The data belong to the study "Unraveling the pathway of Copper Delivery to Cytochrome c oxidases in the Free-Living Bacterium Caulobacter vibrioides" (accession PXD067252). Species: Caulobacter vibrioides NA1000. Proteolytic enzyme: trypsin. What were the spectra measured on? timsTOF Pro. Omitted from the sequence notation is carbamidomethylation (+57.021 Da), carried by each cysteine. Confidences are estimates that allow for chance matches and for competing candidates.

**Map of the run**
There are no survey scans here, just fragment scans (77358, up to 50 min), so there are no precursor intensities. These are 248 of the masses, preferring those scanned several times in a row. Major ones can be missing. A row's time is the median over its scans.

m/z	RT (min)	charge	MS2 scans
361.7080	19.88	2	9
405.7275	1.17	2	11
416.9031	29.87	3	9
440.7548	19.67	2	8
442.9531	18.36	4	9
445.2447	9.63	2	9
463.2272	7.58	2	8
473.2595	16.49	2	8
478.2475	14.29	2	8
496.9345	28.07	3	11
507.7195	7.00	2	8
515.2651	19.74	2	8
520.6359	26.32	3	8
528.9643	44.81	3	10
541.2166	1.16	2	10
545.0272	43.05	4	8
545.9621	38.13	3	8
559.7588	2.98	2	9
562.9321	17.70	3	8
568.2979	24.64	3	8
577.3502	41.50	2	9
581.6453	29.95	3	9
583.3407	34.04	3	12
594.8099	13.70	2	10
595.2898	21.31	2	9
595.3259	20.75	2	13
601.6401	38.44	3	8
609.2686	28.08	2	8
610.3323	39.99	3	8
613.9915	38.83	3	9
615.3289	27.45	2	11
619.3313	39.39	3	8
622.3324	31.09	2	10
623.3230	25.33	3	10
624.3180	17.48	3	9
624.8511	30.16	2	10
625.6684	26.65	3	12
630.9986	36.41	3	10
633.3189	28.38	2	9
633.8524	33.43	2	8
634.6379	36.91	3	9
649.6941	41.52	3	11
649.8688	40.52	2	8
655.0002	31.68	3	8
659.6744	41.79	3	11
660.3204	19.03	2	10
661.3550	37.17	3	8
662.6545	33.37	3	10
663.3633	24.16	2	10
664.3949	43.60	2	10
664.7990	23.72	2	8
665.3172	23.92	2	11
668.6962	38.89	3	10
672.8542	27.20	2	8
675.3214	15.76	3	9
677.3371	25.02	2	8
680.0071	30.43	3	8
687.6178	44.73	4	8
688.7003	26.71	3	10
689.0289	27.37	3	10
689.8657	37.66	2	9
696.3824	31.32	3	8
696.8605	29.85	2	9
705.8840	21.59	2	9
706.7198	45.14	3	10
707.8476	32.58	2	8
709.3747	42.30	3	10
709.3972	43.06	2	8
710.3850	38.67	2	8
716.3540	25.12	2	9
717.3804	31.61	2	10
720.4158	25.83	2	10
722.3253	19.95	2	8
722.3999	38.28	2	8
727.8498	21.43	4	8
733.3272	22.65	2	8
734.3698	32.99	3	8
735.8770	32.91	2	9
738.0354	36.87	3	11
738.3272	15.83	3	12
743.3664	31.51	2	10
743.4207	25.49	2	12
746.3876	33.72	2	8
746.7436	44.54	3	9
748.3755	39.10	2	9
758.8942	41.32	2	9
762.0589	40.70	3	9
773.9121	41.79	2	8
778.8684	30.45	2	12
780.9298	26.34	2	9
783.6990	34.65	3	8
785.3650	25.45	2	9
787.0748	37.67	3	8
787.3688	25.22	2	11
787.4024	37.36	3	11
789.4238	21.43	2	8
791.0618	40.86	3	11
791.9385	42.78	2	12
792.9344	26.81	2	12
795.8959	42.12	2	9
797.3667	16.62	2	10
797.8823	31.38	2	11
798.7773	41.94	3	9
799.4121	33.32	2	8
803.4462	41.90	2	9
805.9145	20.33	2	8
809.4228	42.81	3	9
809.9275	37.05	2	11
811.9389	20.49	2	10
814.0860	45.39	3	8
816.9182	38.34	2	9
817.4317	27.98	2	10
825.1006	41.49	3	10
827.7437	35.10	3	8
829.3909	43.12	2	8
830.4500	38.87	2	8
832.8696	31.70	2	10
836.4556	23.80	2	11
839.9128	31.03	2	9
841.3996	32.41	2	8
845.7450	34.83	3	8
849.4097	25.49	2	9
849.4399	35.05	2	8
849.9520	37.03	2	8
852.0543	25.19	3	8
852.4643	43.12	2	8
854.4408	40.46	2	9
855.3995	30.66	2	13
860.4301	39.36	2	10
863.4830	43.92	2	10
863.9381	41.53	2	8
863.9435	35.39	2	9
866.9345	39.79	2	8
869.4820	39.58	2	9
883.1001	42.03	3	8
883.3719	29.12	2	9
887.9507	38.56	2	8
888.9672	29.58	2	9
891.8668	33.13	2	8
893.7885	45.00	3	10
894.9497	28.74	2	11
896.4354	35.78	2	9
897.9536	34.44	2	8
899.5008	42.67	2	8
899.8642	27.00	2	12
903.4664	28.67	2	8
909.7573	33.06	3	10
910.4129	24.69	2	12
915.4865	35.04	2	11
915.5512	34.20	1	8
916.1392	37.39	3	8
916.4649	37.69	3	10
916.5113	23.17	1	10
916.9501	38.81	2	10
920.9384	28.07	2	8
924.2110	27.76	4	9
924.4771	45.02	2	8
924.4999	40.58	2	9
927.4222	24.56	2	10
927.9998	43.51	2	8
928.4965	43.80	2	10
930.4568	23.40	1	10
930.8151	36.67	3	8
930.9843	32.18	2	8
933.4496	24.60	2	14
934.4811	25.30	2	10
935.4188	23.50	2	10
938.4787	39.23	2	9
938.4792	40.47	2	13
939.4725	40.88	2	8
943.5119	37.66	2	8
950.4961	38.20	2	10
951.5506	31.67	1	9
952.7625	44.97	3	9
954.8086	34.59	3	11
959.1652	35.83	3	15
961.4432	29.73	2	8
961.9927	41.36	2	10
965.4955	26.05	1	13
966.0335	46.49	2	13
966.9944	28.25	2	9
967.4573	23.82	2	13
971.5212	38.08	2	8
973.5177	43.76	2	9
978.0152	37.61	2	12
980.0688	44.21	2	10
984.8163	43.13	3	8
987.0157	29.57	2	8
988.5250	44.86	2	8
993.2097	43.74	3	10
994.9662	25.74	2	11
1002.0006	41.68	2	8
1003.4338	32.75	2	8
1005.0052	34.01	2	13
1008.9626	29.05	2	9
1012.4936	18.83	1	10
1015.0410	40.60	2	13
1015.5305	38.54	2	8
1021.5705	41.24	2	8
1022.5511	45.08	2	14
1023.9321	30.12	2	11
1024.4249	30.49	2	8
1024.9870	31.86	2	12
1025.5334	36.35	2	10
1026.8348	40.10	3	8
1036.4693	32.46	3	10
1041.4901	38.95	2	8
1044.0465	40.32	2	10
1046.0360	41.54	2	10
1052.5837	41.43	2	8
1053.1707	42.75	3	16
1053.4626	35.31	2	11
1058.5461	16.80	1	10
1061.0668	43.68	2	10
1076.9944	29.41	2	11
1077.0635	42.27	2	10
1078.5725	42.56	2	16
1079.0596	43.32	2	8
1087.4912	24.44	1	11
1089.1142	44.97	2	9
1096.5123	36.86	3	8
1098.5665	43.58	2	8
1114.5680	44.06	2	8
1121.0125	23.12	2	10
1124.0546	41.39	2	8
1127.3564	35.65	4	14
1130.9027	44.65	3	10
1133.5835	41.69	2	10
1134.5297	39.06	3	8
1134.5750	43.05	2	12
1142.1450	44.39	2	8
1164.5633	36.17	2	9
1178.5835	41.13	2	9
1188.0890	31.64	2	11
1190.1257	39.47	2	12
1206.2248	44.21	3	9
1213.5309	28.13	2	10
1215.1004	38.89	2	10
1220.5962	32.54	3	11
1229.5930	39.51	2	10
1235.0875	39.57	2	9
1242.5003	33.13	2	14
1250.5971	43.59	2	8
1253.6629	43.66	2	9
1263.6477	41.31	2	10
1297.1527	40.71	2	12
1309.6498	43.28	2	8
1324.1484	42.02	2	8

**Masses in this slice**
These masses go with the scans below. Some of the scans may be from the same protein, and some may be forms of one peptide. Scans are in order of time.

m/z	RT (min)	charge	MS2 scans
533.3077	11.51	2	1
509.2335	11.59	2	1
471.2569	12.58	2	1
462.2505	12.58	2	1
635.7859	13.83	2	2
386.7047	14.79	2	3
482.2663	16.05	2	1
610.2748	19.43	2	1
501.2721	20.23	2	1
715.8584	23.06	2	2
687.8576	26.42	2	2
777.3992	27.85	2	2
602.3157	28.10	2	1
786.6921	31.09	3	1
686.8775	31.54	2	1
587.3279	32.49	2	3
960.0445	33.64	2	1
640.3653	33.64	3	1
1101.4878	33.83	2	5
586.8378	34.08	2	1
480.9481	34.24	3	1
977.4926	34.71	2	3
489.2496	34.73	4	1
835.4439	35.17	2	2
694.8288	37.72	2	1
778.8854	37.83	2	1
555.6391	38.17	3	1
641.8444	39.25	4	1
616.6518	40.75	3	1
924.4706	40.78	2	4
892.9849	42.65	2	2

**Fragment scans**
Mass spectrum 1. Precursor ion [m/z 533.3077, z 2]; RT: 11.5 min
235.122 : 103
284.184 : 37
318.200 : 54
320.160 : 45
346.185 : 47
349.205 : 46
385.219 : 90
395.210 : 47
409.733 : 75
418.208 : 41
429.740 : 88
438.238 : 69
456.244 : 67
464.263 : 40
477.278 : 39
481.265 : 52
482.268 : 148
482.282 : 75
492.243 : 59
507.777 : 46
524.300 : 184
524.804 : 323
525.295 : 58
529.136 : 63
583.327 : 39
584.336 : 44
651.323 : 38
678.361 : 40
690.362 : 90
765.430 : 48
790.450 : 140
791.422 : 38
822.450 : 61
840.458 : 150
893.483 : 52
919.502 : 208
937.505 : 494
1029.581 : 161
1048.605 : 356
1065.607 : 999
Fragment assignments: no ion series assigned
Top hit: not identified

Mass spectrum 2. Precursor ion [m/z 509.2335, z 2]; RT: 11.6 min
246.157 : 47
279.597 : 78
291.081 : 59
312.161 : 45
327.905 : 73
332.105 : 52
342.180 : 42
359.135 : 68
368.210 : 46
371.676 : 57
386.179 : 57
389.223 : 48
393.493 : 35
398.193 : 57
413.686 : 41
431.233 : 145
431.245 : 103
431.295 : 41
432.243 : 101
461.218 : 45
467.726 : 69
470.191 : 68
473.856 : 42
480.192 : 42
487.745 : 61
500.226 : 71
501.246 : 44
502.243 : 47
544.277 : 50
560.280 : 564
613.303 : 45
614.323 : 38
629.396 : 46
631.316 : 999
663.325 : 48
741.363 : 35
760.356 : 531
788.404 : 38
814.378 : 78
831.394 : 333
Fragment assignments: 246.157 [y2+] | 431.233 [y4+] | 560.280 [y5+] | 631.316 [y6+] | 760.356 [y7+] | 831.394 [y8+] | 613.303 [y6-H2O+] | 371.676 [y7-H2O++] | 814.378 [y8-NH3+] | 500.226 [p-H2O++]
Top hit: GEAEAEANAR (prob. 0.99)

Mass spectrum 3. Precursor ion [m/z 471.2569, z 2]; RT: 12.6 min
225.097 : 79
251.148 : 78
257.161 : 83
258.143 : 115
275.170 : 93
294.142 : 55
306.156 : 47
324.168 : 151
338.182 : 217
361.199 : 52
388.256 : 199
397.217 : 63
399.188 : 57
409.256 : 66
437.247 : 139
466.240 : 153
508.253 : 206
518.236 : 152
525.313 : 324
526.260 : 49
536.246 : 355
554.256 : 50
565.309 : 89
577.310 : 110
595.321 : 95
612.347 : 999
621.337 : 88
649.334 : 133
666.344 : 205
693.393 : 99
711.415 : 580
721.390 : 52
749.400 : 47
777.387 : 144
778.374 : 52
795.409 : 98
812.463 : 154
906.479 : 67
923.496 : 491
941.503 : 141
Fragment assignments: 275.170 [y2+] | 388.256 [y3+] | 525.313 [y4+] | 612.347 [y5+] | 711.415 [y6+] | 812.463 [y7+] | 554.256 [b5+] | 257.161 [y2-H2O+] | 258.143 [y2-NH3+] | 595.321 [y5-NH3+] | 399.188 [b4-H2O+] | 536.246 [b5-H2O+] | 649.334 [b6-H2O+] | 777.387 [b7-H2O+] | 778.374 [b7-NH3+] | 526.260 [a5+] | 941.503 [p+] | 225.097 [SH internal] | 306.156 [VSH-H2O internal] | 324.168 [VSH internal] | 338.182 [SHL internal] | 437.247 [VSHL internal] | 466.240 [SHLQ internal]
Top hit: ETVSHLQK (prob. 0.99)

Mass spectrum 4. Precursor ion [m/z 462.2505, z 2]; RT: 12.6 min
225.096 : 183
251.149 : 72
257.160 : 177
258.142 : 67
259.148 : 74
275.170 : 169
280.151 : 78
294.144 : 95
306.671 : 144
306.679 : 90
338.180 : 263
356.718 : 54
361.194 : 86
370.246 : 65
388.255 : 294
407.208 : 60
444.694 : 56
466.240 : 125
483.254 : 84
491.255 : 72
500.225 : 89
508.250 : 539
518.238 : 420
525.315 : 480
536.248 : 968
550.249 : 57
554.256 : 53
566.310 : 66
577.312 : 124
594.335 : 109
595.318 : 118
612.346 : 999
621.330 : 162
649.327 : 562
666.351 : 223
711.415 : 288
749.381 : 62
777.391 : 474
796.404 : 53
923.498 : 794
Relative to scan 3, the neutral mass is about 18.01 Da lighter. The peaks in common include that scan's y2+, y3+, y4+, y5+ and y6+. Moved by the same mass: scan 3's b5+ to 536.248.
Fragment assignments: 275.170 [y2+] | 388.255 [y3+] | 525.315 [y4+] | 612.346 [y5+] | 306.679 [y5++] | 711.415 [y6+] | 536.248 [b5+] | 649.327 [b6+] | 777.391 [b7+] | 257.160 [y2-H2O+] | 258.142 [y2-NH3+] | 370.246 [y3-H2O+] | 594.335 [y5-H2O+] | 595.318 [y5-NH3+] | 294.144 [b3-H2O+] | 518.238 [b5-H2O+] | 508.250 [a5+] | 923.498 [p+] | 251.149 [HL internal] | 338.180 [SHL internal] | 466.240 [SHLQ internal]
Top hit: [Glu->pyro-Glu]-ETVSHLQK (prob. 0.70)

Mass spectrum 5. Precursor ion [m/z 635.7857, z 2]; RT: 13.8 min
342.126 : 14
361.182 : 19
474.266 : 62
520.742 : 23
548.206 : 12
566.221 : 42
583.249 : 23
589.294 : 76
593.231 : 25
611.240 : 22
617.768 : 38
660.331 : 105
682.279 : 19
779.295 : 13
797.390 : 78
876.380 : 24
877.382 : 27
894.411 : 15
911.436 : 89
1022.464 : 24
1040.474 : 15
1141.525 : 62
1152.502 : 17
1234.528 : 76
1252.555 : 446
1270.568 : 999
Fragment assignments: 361.182 [y3+] | 474.266 [y4+] | 589.294 [y5+] | 660.331 [y6+] | 797.390 [y7+] | 911.436 [y8+] | 1040.474 [y9+] | 520.742 [y9++] | 1141.525 [y10+] | 611.240 [b5+] | 682.279 [b6+] | 894.411 [y8-NH3+] | 1022.464 [y9-H2O+] | 342.126 [b3-H2O+] | 593.231 [b5-H2O+] | 779.295 [b7-H2O+] | 583.249 [a5+] | 1270.568 [p+]
Top hit: ETENHADLADR (prob. 0.99)

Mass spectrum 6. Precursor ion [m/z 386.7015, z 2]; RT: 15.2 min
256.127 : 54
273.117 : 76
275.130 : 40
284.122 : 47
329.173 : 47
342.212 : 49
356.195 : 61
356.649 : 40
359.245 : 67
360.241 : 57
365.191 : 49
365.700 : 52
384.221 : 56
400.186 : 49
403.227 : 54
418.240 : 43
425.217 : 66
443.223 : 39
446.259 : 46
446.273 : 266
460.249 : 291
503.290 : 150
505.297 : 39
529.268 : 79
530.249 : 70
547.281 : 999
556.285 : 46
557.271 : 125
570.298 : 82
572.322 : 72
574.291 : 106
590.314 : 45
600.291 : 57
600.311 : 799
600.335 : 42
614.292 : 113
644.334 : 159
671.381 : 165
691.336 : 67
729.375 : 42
Fragment assignments: 403.227 [y3+] | 460.249 [y4+] | 547.281 [y5+] | 644.334 [y6+] | 273.117 [y2-NH3+] | 443.223 [y4-NH3+] | 529.268 [y5-H2O+] | 530.249 [y5-NH3+]
Top hit: AGPSGLDR (prob. 0.95)

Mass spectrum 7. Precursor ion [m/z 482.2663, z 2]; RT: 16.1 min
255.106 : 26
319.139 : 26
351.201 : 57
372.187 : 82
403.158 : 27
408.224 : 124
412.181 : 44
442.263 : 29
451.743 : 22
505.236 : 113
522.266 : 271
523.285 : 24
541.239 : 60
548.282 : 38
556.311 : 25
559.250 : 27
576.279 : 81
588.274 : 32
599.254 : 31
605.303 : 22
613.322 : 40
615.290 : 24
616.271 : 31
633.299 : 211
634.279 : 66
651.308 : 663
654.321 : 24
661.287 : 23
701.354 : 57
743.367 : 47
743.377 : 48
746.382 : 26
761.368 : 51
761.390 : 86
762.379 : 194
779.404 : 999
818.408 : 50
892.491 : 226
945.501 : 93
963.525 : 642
Fragment assignments: 351.201 [y3+] | 408.224 [y4+] | 522.266 [y5+] | 651.308 [y6+] | 779.404 [y7+] | 892.491 [y8+] | 442.263 [b4+] | 556.311 [b5+] | 613.322 [b6+] | 505.236 [y5-NH3+] | 633.299 [y6-H2O+] | 634.279 [y6-NH3+] | 761.390 [y7-H2O+] | 762.379 [y7-NH3+] | 743.367 [b7-NH3+] | 372.187 [b7-NH3++] | 963.525 [p+] | 319.139 [NGF internal]
Top hit: ALKENGFGK (prob. 0.99)

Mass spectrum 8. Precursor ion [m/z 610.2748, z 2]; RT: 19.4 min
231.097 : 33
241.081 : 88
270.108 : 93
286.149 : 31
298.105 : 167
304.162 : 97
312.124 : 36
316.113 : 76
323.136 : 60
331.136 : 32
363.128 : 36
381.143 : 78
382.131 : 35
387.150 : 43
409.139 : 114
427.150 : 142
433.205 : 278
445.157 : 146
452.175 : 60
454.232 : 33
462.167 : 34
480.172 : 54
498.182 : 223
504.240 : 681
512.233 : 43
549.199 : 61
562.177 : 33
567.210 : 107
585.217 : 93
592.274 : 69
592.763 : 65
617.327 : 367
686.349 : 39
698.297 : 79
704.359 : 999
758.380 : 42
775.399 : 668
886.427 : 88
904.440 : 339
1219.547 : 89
Fragment assignments: 304.162 [y2+] | 433.205 [y3+] | 504.240 [y4+] | 617.327 [y5+] | 704.359 [y6+] | 775.399 [y7+] | 904.440 [y8+] | 316.113 [b3+] | 445.157 [b4+] | 286.149 [y2-H2O+] | 686.349 [y6-H2O+] | 886.427 [y8-H2O+] | 298.105 [b3-H2O+] | 427.150 [b4-H2O+] | 498.182 [b5-H2O+] | 585.217 [b6-H2O+] | 698.297 [b7-H2O+] | 1219.547 [p+] | 387.150 [GEEA internal]
Top hit: EGEEASLAEER (prob. 0.99)

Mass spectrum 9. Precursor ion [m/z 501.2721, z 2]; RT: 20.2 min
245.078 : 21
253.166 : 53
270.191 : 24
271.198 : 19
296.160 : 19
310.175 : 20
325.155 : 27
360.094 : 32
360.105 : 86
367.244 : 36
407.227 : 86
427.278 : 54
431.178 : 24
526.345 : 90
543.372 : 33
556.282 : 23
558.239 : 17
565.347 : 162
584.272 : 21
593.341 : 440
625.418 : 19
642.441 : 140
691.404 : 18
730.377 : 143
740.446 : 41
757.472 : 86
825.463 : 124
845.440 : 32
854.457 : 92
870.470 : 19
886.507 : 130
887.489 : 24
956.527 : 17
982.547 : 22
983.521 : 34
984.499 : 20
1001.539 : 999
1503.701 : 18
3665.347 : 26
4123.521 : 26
Fragment assignments: 543.372 [y4+] | 642.441 [y5+] | 757.472 [y6+] | 886.507 [y7+] | 245.078 [b2+] | 360.105 [b3+] | 558.239 [b5+] | 427.278 [y3-NH3+] | 526.345 [y4-NH3+] | 625.418 [y5-NH3+] | 740.446 [y6-NH3+] | 1001.539 [p+]
Top hit: DEDVVLRR (prob. 0.99)
Looks chimeric with: IRPPEPYK, charge 2, m/z 500.28; its peaks: 270.191 [b2+] | 310.175 [y2+] | 367.244 [b3+] | 407.227 [y3+] | 593.341 [b5+] | 730.377 [y6+]

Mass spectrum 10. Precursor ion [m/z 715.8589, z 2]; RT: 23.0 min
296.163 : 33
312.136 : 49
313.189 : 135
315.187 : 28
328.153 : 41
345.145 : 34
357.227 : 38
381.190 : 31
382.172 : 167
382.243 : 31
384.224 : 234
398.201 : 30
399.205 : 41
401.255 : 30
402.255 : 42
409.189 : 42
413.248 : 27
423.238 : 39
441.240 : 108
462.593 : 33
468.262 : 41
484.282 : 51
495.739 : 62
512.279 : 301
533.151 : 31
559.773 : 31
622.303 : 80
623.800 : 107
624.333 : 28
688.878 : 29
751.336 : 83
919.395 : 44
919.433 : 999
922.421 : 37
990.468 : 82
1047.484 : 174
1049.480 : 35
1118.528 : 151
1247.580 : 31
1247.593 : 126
Fragment assignments: 622.303 [y6+] | 751.336 [y7+] | 919.433 [y9+] | 990.468 [y10+] | 495.739 [y10++] | 1047.484 [y11+] | 1118.528 [y12+] | 559.773 [y12++] | 623.800 [y13++] | 313.189 [b3+] | 384.224 [b4+] | 441.240 [b5+] | 512.279 [b6+] | 296.163 [b3-NH3+] | 423.238 [b5-H2O+] | 413.248 [a5+]
Top hit: ALQAGAPAEGSAMTR (prob. 0.99)

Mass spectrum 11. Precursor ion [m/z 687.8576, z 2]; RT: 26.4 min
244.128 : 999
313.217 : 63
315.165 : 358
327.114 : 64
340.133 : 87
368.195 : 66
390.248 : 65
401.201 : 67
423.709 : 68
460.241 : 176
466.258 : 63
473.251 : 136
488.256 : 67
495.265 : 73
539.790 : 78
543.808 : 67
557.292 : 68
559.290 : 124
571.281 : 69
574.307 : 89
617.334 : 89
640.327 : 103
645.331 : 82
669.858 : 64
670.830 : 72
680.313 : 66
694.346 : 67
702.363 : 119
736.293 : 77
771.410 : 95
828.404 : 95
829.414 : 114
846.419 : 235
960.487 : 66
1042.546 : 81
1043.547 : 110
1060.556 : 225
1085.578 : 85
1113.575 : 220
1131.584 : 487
Fragment assignments: 244.128 [y2+] | 315.165 [y3+] | 473.251 [b4+] | 574.307 [b5+] | 645.331 [b6+] | 702.363 [b7+] | 846.419 [b9+] | 423.709 [b9++] | 1060.556 [b11+] | 1131.584 [b12+] | 828.404 [b9-H2O+] | 1042.546 [b11-H2O+] | 1113.575 [b12-H2O+] | 557.292 [b12-H2O++]
Top hit: KACLTAGGSLTAPQ (prob. 0.99)

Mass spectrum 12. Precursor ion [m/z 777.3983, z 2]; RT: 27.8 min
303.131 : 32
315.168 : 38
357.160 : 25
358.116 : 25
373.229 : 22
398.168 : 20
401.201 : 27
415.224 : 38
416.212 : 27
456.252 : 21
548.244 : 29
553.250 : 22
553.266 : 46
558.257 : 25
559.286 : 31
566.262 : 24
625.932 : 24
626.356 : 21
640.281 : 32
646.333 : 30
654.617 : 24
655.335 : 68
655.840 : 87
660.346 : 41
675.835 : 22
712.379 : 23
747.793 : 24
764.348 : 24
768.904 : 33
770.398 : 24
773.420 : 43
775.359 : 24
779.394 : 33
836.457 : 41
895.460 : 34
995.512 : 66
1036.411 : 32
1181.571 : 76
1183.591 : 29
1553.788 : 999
Fragment assignments: 553.266 [y5+] | 995.512 [y9+] | 1181.571 [y11+] | 655.335 [y12++] | 373.229 [b3+] | 559.286 [b5+] | 660.346 [b6+] | 773.420 [b7+] | 675.835 [b12++] | 315.168 [y3-H2O+] | 764.348 [y7-NH3+] | 646.333 [y12-H2O++] | 1553.788 [p+] | 401.201 [GETI internal] | 416.212 [KGET internal] | 655.840 [y12++ isotope]
Top hit: MLKGETIEVYGEGK (prob. 0.99)

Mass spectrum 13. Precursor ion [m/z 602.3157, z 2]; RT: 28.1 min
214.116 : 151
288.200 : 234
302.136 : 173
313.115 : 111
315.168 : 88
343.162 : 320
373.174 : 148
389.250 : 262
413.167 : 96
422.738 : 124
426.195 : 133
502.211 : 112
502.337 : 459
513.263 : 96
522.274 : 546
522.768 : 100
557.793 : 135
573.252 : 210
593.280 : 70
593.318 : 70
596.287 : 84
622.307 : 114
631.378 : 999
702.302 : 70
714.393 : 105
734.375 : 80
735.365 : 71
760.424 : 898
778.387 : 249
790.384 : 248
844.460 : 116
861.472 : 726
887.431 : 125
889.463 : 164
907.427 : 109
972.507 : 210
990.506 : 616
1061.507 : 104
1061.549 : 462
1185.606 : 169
Fragment assignments: 288.200 [y2+] | 389.250 [y3+] | 502.337 [y4+] | 631.378 [y5+] | 760.424 [y6+] | 861.472 [y7+] | 990.506 [y8+] | 1061.549 [y9+] | 214.116 [b3+] | 343.162 [b4+] | 573.252 [b6+] | 702.302 [b7+] | 972.507 [y8-H2O+] | 522.274 [y9-H2O++] | 522.768 [y9-NH3++] | 557.793 [y10-H2O++] | 426.195 [b5-H2O+] | 315.168 [a4+] | 593.318 [p-H2O++] | 302.136 [AET internal] | 373.174 [AAET internal]
Top hit: AAAETEELTLR (prob. 0.99)

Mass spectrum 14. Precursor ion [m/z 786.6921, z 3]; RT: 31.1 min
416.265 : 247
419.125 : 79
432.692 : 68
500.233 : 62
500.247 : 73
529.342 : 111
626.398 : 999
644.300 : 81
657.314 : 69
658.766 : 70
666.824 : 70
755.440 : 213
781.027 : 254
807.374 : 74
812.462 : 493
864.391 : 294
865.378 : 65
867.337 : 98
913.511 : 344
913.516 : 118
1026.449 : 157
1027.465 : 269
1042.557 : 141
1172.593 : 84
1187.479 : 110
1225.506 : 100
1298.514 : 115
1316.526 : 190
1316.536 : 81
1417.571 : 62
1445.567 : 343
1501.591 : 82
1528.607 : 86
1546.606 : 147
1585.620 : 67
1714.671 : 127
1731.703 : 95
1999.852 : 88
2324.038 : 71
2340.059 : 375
Fragment assignments: 416.265 [y4+] | 529.342 [y5+] | 626.398 [y6+] | 755.440 [y7+] | 812.462 [y8+] | 913.511 [y9+] | 1042.557 [y10+] | 500.247 [b4+] | 644.300 [b6+] | 807.374 [b7+] | 864.391 [b8+] | 432.692 [b8++] | 1027.465 [b9+] | 1187.479 [b10+] | 1316.526 [b11+] | 658.766 [b11++] | 1445.567 [b12+] | 1546.606 [b13+] | 1999.852 [b18+] | 657.314 [y12-H2O++] | 1298.514 [b11-H2O+] | 1528.607 [b13-H2O+] | 1585.620 [b14-H2O+] | 1714.671 [b15-H2O+] | 1417.571 [a12+] | 781.027 [p-NH3+++] | 419.125 [CEE internal]
Top hit: RVEDGSYGYCEETGEPIGLAR (prob. 0.99)

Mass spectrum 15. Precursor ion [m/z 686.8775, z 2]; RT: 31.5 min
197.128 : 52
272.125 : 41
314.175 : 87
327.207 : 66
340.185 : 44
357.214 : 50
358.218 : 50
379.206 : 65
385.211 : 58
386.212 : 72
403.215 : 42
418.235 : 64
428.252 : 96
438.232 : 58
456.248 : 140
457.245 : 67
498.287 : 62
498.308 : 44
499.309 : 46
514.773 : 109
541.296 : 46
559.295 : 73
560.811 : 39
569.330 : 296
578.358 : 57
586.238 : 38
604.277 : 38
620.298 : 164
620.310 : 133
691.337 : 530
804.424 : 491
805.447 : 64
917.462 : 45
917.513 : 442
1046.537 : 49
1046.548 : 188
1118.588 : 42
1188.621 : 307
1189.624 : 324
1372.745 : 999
Fragment assignments: 418.235 [y3+] | 620.298 [y5+] | 691.337 [y6+] | 804.424 [y7+] | 917.513 [y8+] | 1046.548 [y9+] | 559.295 [y10++] | 1188.621 [y11+] | 327.207 [b4+] | 456.248 [b5+] | 569.330 [b6+] | 514.773 [y9-H2O++] | 438.232 [b5-H2O+] | 428.252 [a5+] | 1372.745 [p+] | 272.125 [AAE internal] | 385.211 [LAAE internal] | 1189.624 [y11+ isotope]
Top hit: ALAAELLASDKDR (prob. 0.99)

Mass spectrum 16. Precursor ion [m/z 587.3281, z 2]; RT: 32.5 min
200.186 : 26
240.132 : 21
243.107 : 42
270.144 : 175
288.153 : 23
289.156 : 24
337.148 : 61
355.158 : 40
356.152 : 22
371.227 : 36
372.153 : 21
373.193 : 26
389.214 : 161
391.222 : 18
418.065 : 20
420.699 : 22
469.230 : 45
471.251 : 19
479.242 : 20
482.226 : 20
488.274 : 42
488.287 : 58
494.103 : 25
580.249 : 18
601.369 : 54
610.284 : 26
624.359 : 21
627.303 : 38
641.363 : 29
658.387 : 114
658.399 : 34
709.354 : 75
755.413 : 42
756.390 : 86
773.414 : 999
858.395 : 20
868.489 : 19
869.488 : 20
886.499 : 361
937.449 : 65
Fragment assignments: 389.214 [y3+] | 488.287 [y4+] | 601.369 [y5+] | 658.387 [y6+] | 773.414 [y7+] | 886.499 [y8+] | 288.153 [b3+] | 471.251 [y4-NH3+] | 641.363 [y6-NH3+] | 756.390 [y7-NH3+] | 270.144 [b3-H2O+] | 243.107 [NQ internal]
Top hit: SSLIN[Deamidated]GLVNQK (prob. 0.99)

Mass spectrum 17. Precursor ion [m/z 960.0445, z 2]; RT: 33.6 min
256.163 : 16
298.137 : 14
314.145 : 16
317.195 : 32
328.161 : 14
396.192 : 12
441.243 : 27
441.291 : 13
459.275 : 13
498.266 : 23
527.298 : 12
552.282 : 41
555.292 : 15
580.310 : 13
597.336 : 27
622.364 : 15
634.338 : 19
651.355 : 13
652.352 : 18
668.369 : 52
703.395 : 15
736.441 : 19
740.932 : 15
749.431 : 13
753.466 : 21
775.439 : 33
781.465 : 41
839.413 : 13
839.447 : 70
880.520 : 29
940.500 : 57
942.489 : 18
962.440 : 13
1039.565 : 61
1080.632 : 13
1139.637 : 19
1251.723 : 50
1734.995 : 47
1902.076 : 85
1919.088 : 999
Fragment assignments: 317.195 [y3+] | 839.447 [y8+] | 940.500 [y9+] | 1039.565 [y10+] | 1251.723 [y12+] | 775.439 [y15++] | 1734.995 [y17+] | 256.163 [b3+] | 441.243 [b5+] | 668.369 [b7+] | 781.465 [b8+] | 880.520 [b9+] | 1080.632 [b11+] | 527.298 [y5-NH3+] | 552.282 [b6-NH3+] | 651.355 [b7-NH3+] | 753.466 [a8+] | 1919.088 [p+] | 314.145 [NAQ internal] | 328.161 [AANA internal]
Top hit: LAANAQVLVVTHSAQVAAR (prob. 0.99)

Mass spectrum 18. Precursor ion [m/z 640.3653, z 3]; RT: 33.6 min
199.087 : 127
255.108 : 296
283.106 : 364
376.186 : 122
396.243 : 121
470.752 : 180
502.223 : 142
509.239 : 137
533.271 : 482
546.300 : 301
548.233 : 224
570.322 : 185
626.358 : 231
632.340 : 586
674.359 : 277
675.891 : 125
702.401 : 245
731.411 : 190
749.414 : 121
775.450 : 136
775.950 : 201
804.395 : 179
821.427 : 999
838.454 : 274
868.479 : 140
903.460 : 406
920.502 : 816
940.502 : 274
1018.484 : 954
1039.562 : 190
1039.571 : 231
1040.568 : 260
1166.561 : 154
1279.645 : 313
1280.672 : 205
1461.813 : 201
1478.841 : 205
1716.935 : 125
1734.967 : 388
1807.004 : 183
Same neutral mass as scan 17, at another charge and at about the same time. Recurring here: scan 17's y9+, y10+, y15++ and y17+.
Fragment assignments: 702.401 [y7+] | 940.502 [y9+] | 470.752 [y9++] | 1039.562 [y10+] | 626.358 [y12++] | 675.891 [y13++] | 1478.841 [y14+] | 775.450 [y15++] | 1734.967 [y17+] | 821.427 [y8-H2O+] | 1461.813 [y14-NH3+] | 731.411 [y14-NH3++] | 1716.935 [y17-H2O+] | 775.950 [y15++ isotope]
Top hit: LAANAQVLVVTHSAQVAAR (prob. 0.90)
Looks chimeric with: LFDGDVVAEASR, charge 2, m/z 639.82; its peaks: 376.186 [b3+] | 533.271 [y5+] | 548.233 [b5+] | 632.340 [y6+] | 903.460 [y9+] | 1018.484 [y10+]

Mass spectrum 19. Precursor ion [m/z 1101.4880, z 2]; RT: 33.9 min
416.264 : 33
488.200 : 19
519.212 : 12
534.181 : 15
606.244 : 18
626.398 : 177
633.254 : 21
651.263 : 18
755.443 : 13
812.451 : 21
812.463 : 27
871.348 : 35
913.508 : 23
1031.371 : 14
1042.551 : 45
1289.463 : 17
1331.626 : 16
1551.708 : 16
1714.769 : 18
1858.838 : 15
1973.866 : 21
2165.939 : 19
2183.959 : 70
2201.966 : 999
Relative to scan 14, the neutral mass is about 156.09 Da lighter. Shared peaks include that scan's y4+, y6+, y7+, y8+, y9+ and y10+. Shifted by that mass: scan 14's b6+ to 488.200 (b5+ here), b10+ to 1031.371 (b9+ here), b12+ to 1289.463 (b11+ here).
Fragment assignments: 416.264 [y4+] | 626.398 [y6+] | 755.443 [y7+] | 812.463 [y8+] | 913.508 [y9+] | 1042.551 [y10+] | 1331.626 [y12+] | 1551.708 [y14+] | 1714.769 [y15+] | 1858.838 [y17+] | 1973.866 [y18+] | 488.200 [b5+] | 651.263 [b6+] | 871.348 [b8+] | 1031.371 [b9+] | 1289.463 [b11+] | 633.254 [b6-H2O+] | 2201.966 [p+]
Top hit: VEDGSYGYCEETGEPIGLAR (prob. 0.99)

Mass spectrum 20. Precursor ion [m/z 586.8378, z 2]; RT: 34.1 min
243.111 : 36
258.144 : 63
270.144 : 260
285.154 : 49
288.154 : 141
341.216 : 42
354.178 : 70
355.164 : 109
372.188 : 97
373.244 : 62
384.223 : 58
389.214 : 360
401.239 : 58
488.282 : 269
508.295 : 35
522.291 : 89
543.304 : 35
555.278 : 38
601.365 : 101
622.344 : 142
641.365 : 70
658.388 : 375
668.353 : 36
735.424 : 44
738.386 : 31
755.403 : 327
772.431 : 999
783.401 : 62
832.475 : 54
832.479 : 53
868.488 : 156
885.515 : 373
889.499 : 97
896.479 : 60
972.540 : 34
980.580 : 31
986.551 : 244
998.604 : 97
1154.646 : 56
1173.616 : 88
Against scan 16, this peptide measures about 0.98 Da lighter. Shared peaks include that scan's b3+, y3+, y4+, y5+ and y6+. Shifted by that mass: that scan's y7+ to 772.431, y8+ to 885.515.
Fragment assignments: 389.214 [y3+] | 488.282 [y4+] | 601.365 [y5+] | 658.388 [y6+] | 772.431 [y7+] | 885.515 [y8+] | 998.604 [y9+] | 288.154 [b3+] | 401.239 [b4+] | 258.144 [y2-NH3+] | 372.188 [y3-NH3+] | 641.365 [y6-NH3+] | 755.403 [y7-NH3+] | 868.488 [y8-NH3+] | 270.144 [b3-H2O+] | 555.278 [b6-NH3+] | 373.244 [a4+] | 243.111 [NQ internal] | 285.154 [ING internal] | 341.216 [LIN internal] | 384.223 [NGLV internal]
Top hit: SSLINGLVNQK (prob. 0.99)

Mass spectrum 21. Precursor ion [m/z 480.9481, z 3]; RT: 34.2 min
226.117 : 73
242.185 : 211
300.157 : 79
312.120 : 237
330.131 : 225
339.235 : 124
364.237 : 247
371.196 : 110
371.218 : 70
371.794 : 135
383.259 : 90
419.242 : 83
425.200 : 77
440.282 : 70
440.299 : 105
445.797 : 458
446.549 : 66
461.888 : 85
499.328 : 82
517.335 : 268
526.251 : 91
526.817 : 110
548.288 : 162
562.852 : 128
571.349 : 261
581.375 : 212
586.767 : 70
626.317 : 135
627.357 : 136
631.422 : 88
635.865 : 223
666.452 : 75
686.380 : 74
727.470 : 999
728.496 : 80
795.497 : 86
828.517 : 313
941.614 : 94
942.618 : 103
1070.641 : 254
Fragment assignments: 517.335 [y4+] | 727.470 [y6+] | 364.237 [y6++] | 828.517 [y7+] | 941.614 [y8+] | 1070.641 [y9+] | 571.349 [y10++] | 635.865 [y11++] | 300.157 [b3+] | 371.196 [b4+] | 499.328 [y4-H2O+] | 526.817 [y9-H2O++] | 627.357 [y11-NH3++] | 242.185 [LK internal] | 312.120 [EAE-H2O internal] | 330.131 [EAE internal] | 942.618 [y8+ isotope]
Top hit: AVEAELTPLKLEK (prob. 0.99)

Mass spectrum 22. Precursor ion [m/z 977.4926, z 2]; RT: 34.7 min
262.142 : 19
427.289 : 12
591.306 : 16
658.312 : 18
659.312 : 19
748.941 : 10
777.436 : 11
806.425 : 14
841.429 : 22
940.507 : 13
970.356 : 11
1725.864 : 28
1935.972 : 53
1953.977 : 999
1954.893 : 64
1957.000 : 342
Fragment assignments: 262.142 [y2+] | 591.306 [y5+] | 841.429 [y7+] | 940.507 [y8+] | 1725.864 [y15+] | 658.312 [b6+] | 1953.977 [p+]
Top hit: LDDDKAQDIVHIDLTDK (prob. 0.90)

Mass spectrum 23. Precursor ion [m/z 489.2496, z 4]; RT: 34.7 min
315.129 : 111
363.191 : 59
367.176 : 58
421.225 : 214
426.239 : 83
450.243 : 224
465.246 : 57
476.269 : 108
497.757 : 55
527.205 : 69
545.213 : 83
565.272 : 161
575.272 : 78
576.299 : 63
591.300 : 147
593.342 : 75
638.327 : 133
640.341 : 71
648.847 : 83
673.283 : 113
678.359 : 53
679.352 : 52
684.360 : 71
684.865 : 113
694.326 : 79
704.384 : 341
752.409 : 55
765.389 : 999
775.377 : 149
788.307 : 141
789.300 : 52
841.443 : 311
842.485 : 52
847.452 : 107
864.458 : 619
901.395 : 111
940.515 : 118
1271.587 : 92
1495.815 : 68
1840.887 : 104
Same neutral mass as scan 22, in a different charge state and at about the same time. Recurring here: that scan's y5+, y7+ and y8+.
Fragment assignments: 363.191 [y3+] | 476.269 [y4+] | 591.300 [y5+] | 704.384 [y6+] | 841.443 [y7+] | 421.225 [y7++] | 940.515 [y8+] | 648.847 [y11++] | 684.360 [y12++] | 1495.815 [y13+] | 1840.887 [y16+] | 901.395 [b8+] | 576.299 [y10-NH3++] | 640.341 [y11-NH3++] | 315.129 [AQD internal] | 465.246 [DIVH internal] | 684.865 [y12++ isotope]
Top hit: LDDDKAQDIVHIDLTDK (prob. 0.99)
Looks chimeric with: IVSLDQFR, charge 2, m/z 489.27; its peaks: 565.272 [y4+] | 678.359 [y5+] | 765.389 [y6+] | 864.458 [y7+]

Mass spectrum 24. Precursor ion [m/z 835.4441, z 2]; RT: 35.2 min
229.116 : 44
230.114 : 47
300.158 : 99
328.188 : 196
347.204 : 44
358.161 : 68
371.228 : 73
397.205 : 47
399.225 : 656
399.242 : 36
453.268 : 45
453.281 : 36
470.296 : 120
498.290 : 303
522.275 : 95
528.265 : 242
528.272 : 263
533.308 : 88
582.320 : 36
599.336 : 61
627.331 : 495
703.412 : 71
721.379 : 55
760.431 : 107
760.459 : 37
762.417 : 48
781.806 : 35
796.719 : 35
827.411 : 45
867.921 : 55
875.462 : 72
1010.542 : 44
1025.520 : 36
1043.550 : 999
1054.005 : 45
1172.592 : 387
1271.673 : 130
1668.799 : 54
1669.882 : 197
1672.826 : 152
Fragment assignments: 347.204 [y3+] | 533.308 [y5+] | 703.412 [y7+] | 760.431 [y8+] | 875.462 [y9+] | 1043.550 [y11+] | 522.275 [y11++] | 1172.592 [y12+] | 1271.673 [y13+] | 721.379 [y15++] | 229.116 [b2+] | 328.188 [b3+] | 399.225 [b4+] | 498.290 [b5+] | 627.331 [b6+] | 1025.520 [y11-H2O+] | 371.228 [a4+] | 470.296 [a5+] | 599.336 [a6+] | 1669.882 [p+] | 300.158 [EVA internal]
Top hit: VEVAVEPADGGLSVTAR (prob. 0.99)

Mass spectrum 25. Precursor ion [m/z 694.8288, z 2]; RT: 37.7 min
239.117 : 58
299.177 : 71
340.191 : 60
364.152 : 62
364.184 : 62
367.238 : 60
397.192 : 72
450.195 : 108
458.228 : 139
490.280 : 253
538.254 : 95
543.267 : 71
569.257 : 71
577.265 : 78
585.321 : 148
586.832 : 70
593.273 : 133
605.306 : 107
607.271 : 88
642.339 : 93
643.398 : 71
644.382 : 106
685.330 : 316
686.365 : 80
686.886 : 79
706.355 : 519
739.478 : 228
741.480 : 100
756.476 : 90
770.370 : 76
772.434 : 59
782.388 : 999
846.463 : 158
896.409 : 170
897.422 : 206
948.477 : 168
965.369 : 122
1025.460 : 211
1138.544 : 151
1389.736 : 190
Fragment assignments: 538.254 [y4+] | 685.330 [y5+] | 782.388 [y6+] | 896.409 [y7+] | 1025.460 [y8+] | 1138.544 [y9+] | 364.184 [b3+] | 607.271 [b5+] | 450.195 [y3-NH3+]
Top hit: YSIENPFAYER (prob. 0.99)

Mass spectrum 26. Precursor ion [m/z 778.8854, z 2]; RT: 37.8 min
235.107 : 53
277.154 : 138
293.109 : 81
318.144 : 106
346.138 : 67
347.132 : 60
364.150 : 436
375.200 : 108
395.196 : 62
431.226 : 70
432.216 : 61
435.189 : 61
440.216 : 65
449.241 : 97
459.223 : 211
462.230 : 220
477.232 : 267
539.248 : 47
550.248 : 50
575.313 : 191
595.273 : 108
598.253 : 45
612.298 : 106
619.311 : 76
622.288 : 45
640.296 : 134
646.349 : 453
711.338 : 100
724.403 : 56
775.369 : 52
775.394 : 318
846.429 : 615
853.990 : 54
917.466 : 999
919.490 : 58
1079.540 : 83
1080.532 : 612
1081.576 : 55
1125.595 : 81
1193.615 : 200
Fragment assignments: 375.200 [y3+] | 462.230 [y4+] | 575.313 [y5+] | 646.349 [y6+] | 775.394 [y7+] | 846.429 [y8+] | 917.466 [y9+] | 1080.532 [y10+] | 1193.615 [y11+] | 364.150 [b3+] | 477.232 [b4+] | 640.296 [b5+] | 711.338 [b6+] | 346.138 [b3-H2O+] | 459.223 [b4-H2O+] | 622.288 [b5-H2O+] | 449.241 [a4+] | 612.298 [a5+] | 235.107 [AY internal] | 277.154 [YL internal] | 435.189 [YAAE internal] | 440.216 [YLY internal]
Top hit: EAYLYAAEALSAER (prob. 0.99)

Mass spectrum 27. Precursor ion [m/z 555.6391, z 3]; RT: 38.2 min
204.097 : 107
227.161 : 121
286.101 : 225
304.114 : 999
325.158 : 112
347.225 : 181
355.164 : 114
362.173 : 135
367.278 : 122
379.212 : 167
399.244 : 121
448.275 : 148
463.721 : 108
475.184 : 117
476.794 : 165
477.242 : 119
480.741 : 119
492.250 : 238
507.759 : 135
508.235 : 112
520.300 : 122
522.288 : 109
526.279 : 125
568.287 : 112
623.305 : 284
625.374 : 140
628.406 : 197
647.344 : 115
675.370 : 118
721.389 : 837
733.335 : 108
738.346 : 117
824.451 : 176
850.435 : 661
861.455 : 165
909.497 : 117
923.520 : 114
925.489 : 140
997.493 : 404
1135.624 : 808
Fragment assignments: 347.225 [y3+] | 628.406 [y6+] | 925.489 [y8+] | 1135.624 [y10+] | 304.114 [b3+] | 286.101 [b3-H2O+] | 508.235 [PLCH internal]
Top hit: TSDLIPLCHPLALSK (prob. 0.90)

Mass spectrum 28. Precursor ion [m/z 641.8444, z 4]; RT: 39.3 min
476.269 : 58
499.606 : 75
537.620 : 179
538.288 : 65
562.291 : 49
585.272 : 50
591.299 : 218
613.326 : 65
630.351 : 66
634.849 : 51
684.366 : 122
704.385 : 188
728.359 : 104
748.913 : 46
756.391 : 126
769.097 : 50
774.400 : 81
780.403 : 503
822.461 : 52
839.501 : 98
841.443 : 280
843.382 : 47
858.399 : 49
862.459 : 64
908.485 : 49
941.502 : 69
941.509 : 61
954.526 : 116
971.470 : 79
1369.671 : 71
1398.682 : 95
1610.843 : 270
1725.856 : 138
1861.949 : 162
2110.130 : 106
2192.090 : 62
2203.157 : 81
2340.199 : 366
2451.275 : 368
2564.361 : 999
Compared with scan 22, the neutral mass is about 610.38 Da heavier. Recurring here: scan 22's y5+, y7+ and y15+.
Fragment assignments: 476.269 [y4+] | 591.299 [y5+] | 704.385 [y6+] | 841.443 [y7+] | 684.366 [y12++] | 1610.843 [y14+] | 537.620 [y14+++] | 1725.856 [y15+] | 2451.275 [y21+] | 839.501 [b7+] | 954.526 [b8+] | 634.849 [b11++] | 756.391 [b13++] | 862.459 [b15++] | 2564.361 [p+]
Top hit: LILDRLDDDKAQDIVHIDLTDK (prob. 0.90)

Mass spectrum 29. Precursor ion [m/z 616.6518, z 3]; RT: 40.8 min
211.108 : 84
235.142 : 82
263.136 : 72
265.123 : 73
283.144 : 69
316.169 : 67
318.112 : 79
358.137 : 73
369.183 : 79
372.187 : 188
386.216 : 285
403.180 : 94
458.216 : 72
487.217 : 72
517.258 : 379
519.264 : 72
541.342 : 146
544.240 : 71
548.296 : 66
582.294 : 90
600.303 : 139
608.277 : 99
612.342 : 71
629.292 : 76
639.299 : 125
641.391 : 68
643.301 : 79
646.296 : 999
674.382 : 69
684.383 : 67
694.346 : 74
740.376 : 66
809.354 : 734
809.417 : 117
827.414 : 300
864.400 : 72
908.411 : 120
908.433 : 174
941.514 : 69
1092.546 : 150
Fragment assignments: 386.216 [y4+] | 517.258 [y5+] | 646.296 [y6+] | 809.354 [y7+] | 908.433 [y8+] | 1092.546 [y10+] | 372.187 [b4+] | 600.303 [b6+] | 827.414 [b9+] | 369.183 [y4-NH3+] | 582.294 [b6-H2O+] | 639.299 [b7-H2O+] | 809.417 [b9-H2O+] | 235.142 [VY-CO internal] | 263.136 [VY internal]
Top hit: GSQVIDGVAIVYEMPGGR (prob. 0.99)

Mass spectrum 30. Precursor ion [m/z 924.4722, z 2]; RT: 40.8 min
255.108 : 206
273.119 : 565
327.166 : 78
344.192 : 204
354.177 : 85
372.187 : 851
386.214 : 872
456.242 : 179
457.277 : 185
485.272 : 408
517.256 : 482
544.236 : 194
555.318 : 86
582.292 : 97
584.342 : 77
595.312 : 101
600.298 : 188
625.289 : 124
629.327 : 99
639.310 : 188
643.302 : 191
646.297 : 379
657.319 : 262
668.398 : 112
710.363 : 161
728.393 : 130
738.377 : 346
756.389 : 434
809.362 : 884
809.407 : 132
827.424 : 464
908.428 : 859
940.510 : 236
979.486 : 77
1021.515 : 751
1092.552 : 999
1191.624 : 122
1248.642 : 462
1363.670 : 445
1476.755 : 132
The same neutral mass as scan 29, at another charge and at about the same time. The peaks in common include that scan's b6+, b9+, y4+, y5+, y6+, y7+, y8+ and y10+.
Fragment assignments: 386.214 [y4+] | 517.256 [y5+] | 646.297 [y6+] | 809.362 [y7+] | 908.428 [y8+] | 1021.515 [y9+] | 1092.552 [y10+] | 1191.624 [y11+] | 1248.642 [y12+] | 1363.670 [y13+] | 1476.755 [y14+] | 273.119 [b3+] | 372.187 [b4+] | 485.272 [b5+] | 600.298 [b6+] | 657.319 [b7+] | 756.389 [b8+] | 827.424 [b9+] | 940.510 [b10+] | 255.108 [b3-H2O+] | 354.177 [b4-H2O+] | 582.292 [b6-H2O+] | 639.310 [b7-H2O+] | 738.377 [b8-H2O+] | 344.192 [a4+] | 457.277 [a5+] | 629.327 [a7+] | 728.393 [a8+] | 456.242 [QVID internal]
Top hit: GSQVIDGVAIVYEMPGGR (prob. 0.99)

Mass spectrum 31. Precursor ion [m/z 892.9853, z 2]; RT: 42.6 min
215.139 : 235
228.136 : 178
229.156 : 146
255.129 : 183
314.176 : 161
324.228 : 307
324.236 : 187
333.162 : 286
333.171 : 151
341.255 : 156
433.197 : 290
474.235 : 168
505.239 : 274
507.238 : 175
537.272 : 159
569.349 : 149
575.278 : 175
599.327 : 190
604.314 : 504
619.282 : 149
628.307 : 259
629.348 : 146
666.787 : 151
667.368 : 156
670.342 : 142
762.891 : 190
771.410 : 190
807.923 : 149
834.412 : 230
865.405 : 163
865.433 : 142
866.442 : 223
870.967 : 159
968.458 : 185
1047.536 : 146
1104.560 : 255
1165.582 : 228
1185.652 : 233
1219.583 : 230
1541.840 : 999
Fragment assignments: no ion series assigned
Top hit: no reliable match

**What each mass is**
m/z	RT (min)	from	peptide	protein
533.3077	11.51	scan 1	unlabelled	-
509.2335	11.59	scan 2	GEAEAEANAR	Para-aminobenzoate synthetase component I (A0A0H3CAL9)
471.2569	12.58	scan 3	ETVSHLQK	dksA
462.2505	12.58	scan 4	[Glu->pyro-Glu]-ETVSHLQK (uncertain)	dksA, if the peptide is right
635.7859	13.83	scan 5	ETENHADLADR	dksA
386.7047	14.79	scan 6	AGPSGLDR	DNA repair protein RecN (A0A0H3C835)
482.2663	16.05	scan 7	ALKENGFGK	rsfS
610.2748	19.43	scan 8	EGEEASLAEER	DNA repair protein RecN (A0A0H3C835)
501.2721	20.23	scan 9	DEDVVLRR	DNA repair protein RecN (A0A0H3C835)
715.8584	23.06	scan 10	ALQAGAPAEGSAMTR	DNA repair protein RecN (A0A0H3C835)
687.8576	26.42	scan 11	KACLTAGGSLTAPQ	Silver efflux pump (A0A0H3CDN1)
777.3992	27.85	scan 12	MLKGETIEVYGEGK	UDP-N-acetylglucosamine 4-epimerase (A0A0H3CC61)
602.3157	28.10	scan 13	AAAETEELTLR	DNA repair protein RecN (A0A0H3C835)
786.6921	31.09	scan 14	RVEDGSYGYCEETGEPIGLAR	dksA
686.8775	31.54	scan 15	ALAAELLASDKDR	Para-aminobenzoate synthetase component I (A0A0H3CAL9)
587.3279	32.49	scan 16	SSLIN[Deamidated]GLVNQK	engB
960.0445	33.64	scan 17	LAANAQVLVVTHSAQVAAR	DNA repair protein RecN (A0A0H3C835)
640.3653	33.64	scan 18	LAANAQVLVVTHSAQVAAR	DNA repair protein RecN (A0A0H3C835)
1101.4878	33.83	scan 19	VEDGSYGYCEETGEPIGLAR	dksA
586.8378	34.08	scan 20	SSLINGLVNQK	engB
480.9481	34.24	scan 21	AVEAELTPLKLEK	DNA repair protein RecN (A0A0H3C835)
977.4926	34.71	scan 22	LDDDKAQDIVHIDLTDK	rsfS
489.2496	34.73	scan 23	LDDDKAQDIVHIDLTDK	rsfS
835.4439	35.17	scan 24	VEVAVEPADGGLSVTAR	moaC
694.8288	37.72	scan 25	YSIENPFAYER	UDP-N-acetylglucosamine 4-epimerase (A0A0H3CC61)
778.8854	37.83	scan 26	EAYLYAAEALSAER	DNA repair protein RecN (A0A0H3C835)
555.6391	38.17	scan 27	TSDLIPLCHPLALSK	moaC
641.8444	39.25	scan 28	LILDRLDDDKAQDIVHIDLTDK	rsfS
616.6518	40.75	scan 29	GSQVIDGVAIVYEMPGGR	Uncharacterized protein (A0A0H3C6K5)
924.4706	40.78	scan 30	GSQVIDGVAIVYEMPGGR	Uncharacterized protein (A0A0H3C6K5)
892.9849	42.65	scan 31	unlabelled	-

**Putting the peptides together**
- Scans 2 and 15: 2 peptides of Para-aminobenzoate synthetase component I (CCNA_03048, A0A0H3CAL9). These scans cover residues 215-224 and 356-368 of its 524 residues.
- Scans 3, 5, 14 and 19: 4 peptides of RNA polymerase-binding transcription factor DksA (dksA, B8H0C0). These scans cover residues 47-65 and 95-115 of its 142 residues. Scan 4 may belong here too.
- Scans 6, 8, 9, 10, 13, 17, 18, 21 and 26: 8 peptides of DNA repair protein RecN (CCNA_02062, A0A0H3C835). These scans cover residues 91-98, 184-194, 205-215, 258-272, 365-378, 388-400, 415-422 and 493-511 of its 568 residues.
- Scans 7, 22, 23 and 28: 3 peptides of Ribosomal silencing factor RsfS (rsfS, A0A0H3CCI2). These scans cover residues 37-58 and 86-94 of its 143 residues.
- Scans 12 and 25: 2 peptides of UDP-N-acetylglucosamine 4-epimerase (CCNA_02463, A0A0H3CC61). These scans cover residues 94-104 and 205-218 of its 324 residues.
- Scans 24 and 27: 2 peptides of Cyclic pyranopterin monophosphate synthase (moaC, B8GWX1). These scans cover residues 69-100 of its 158 residues.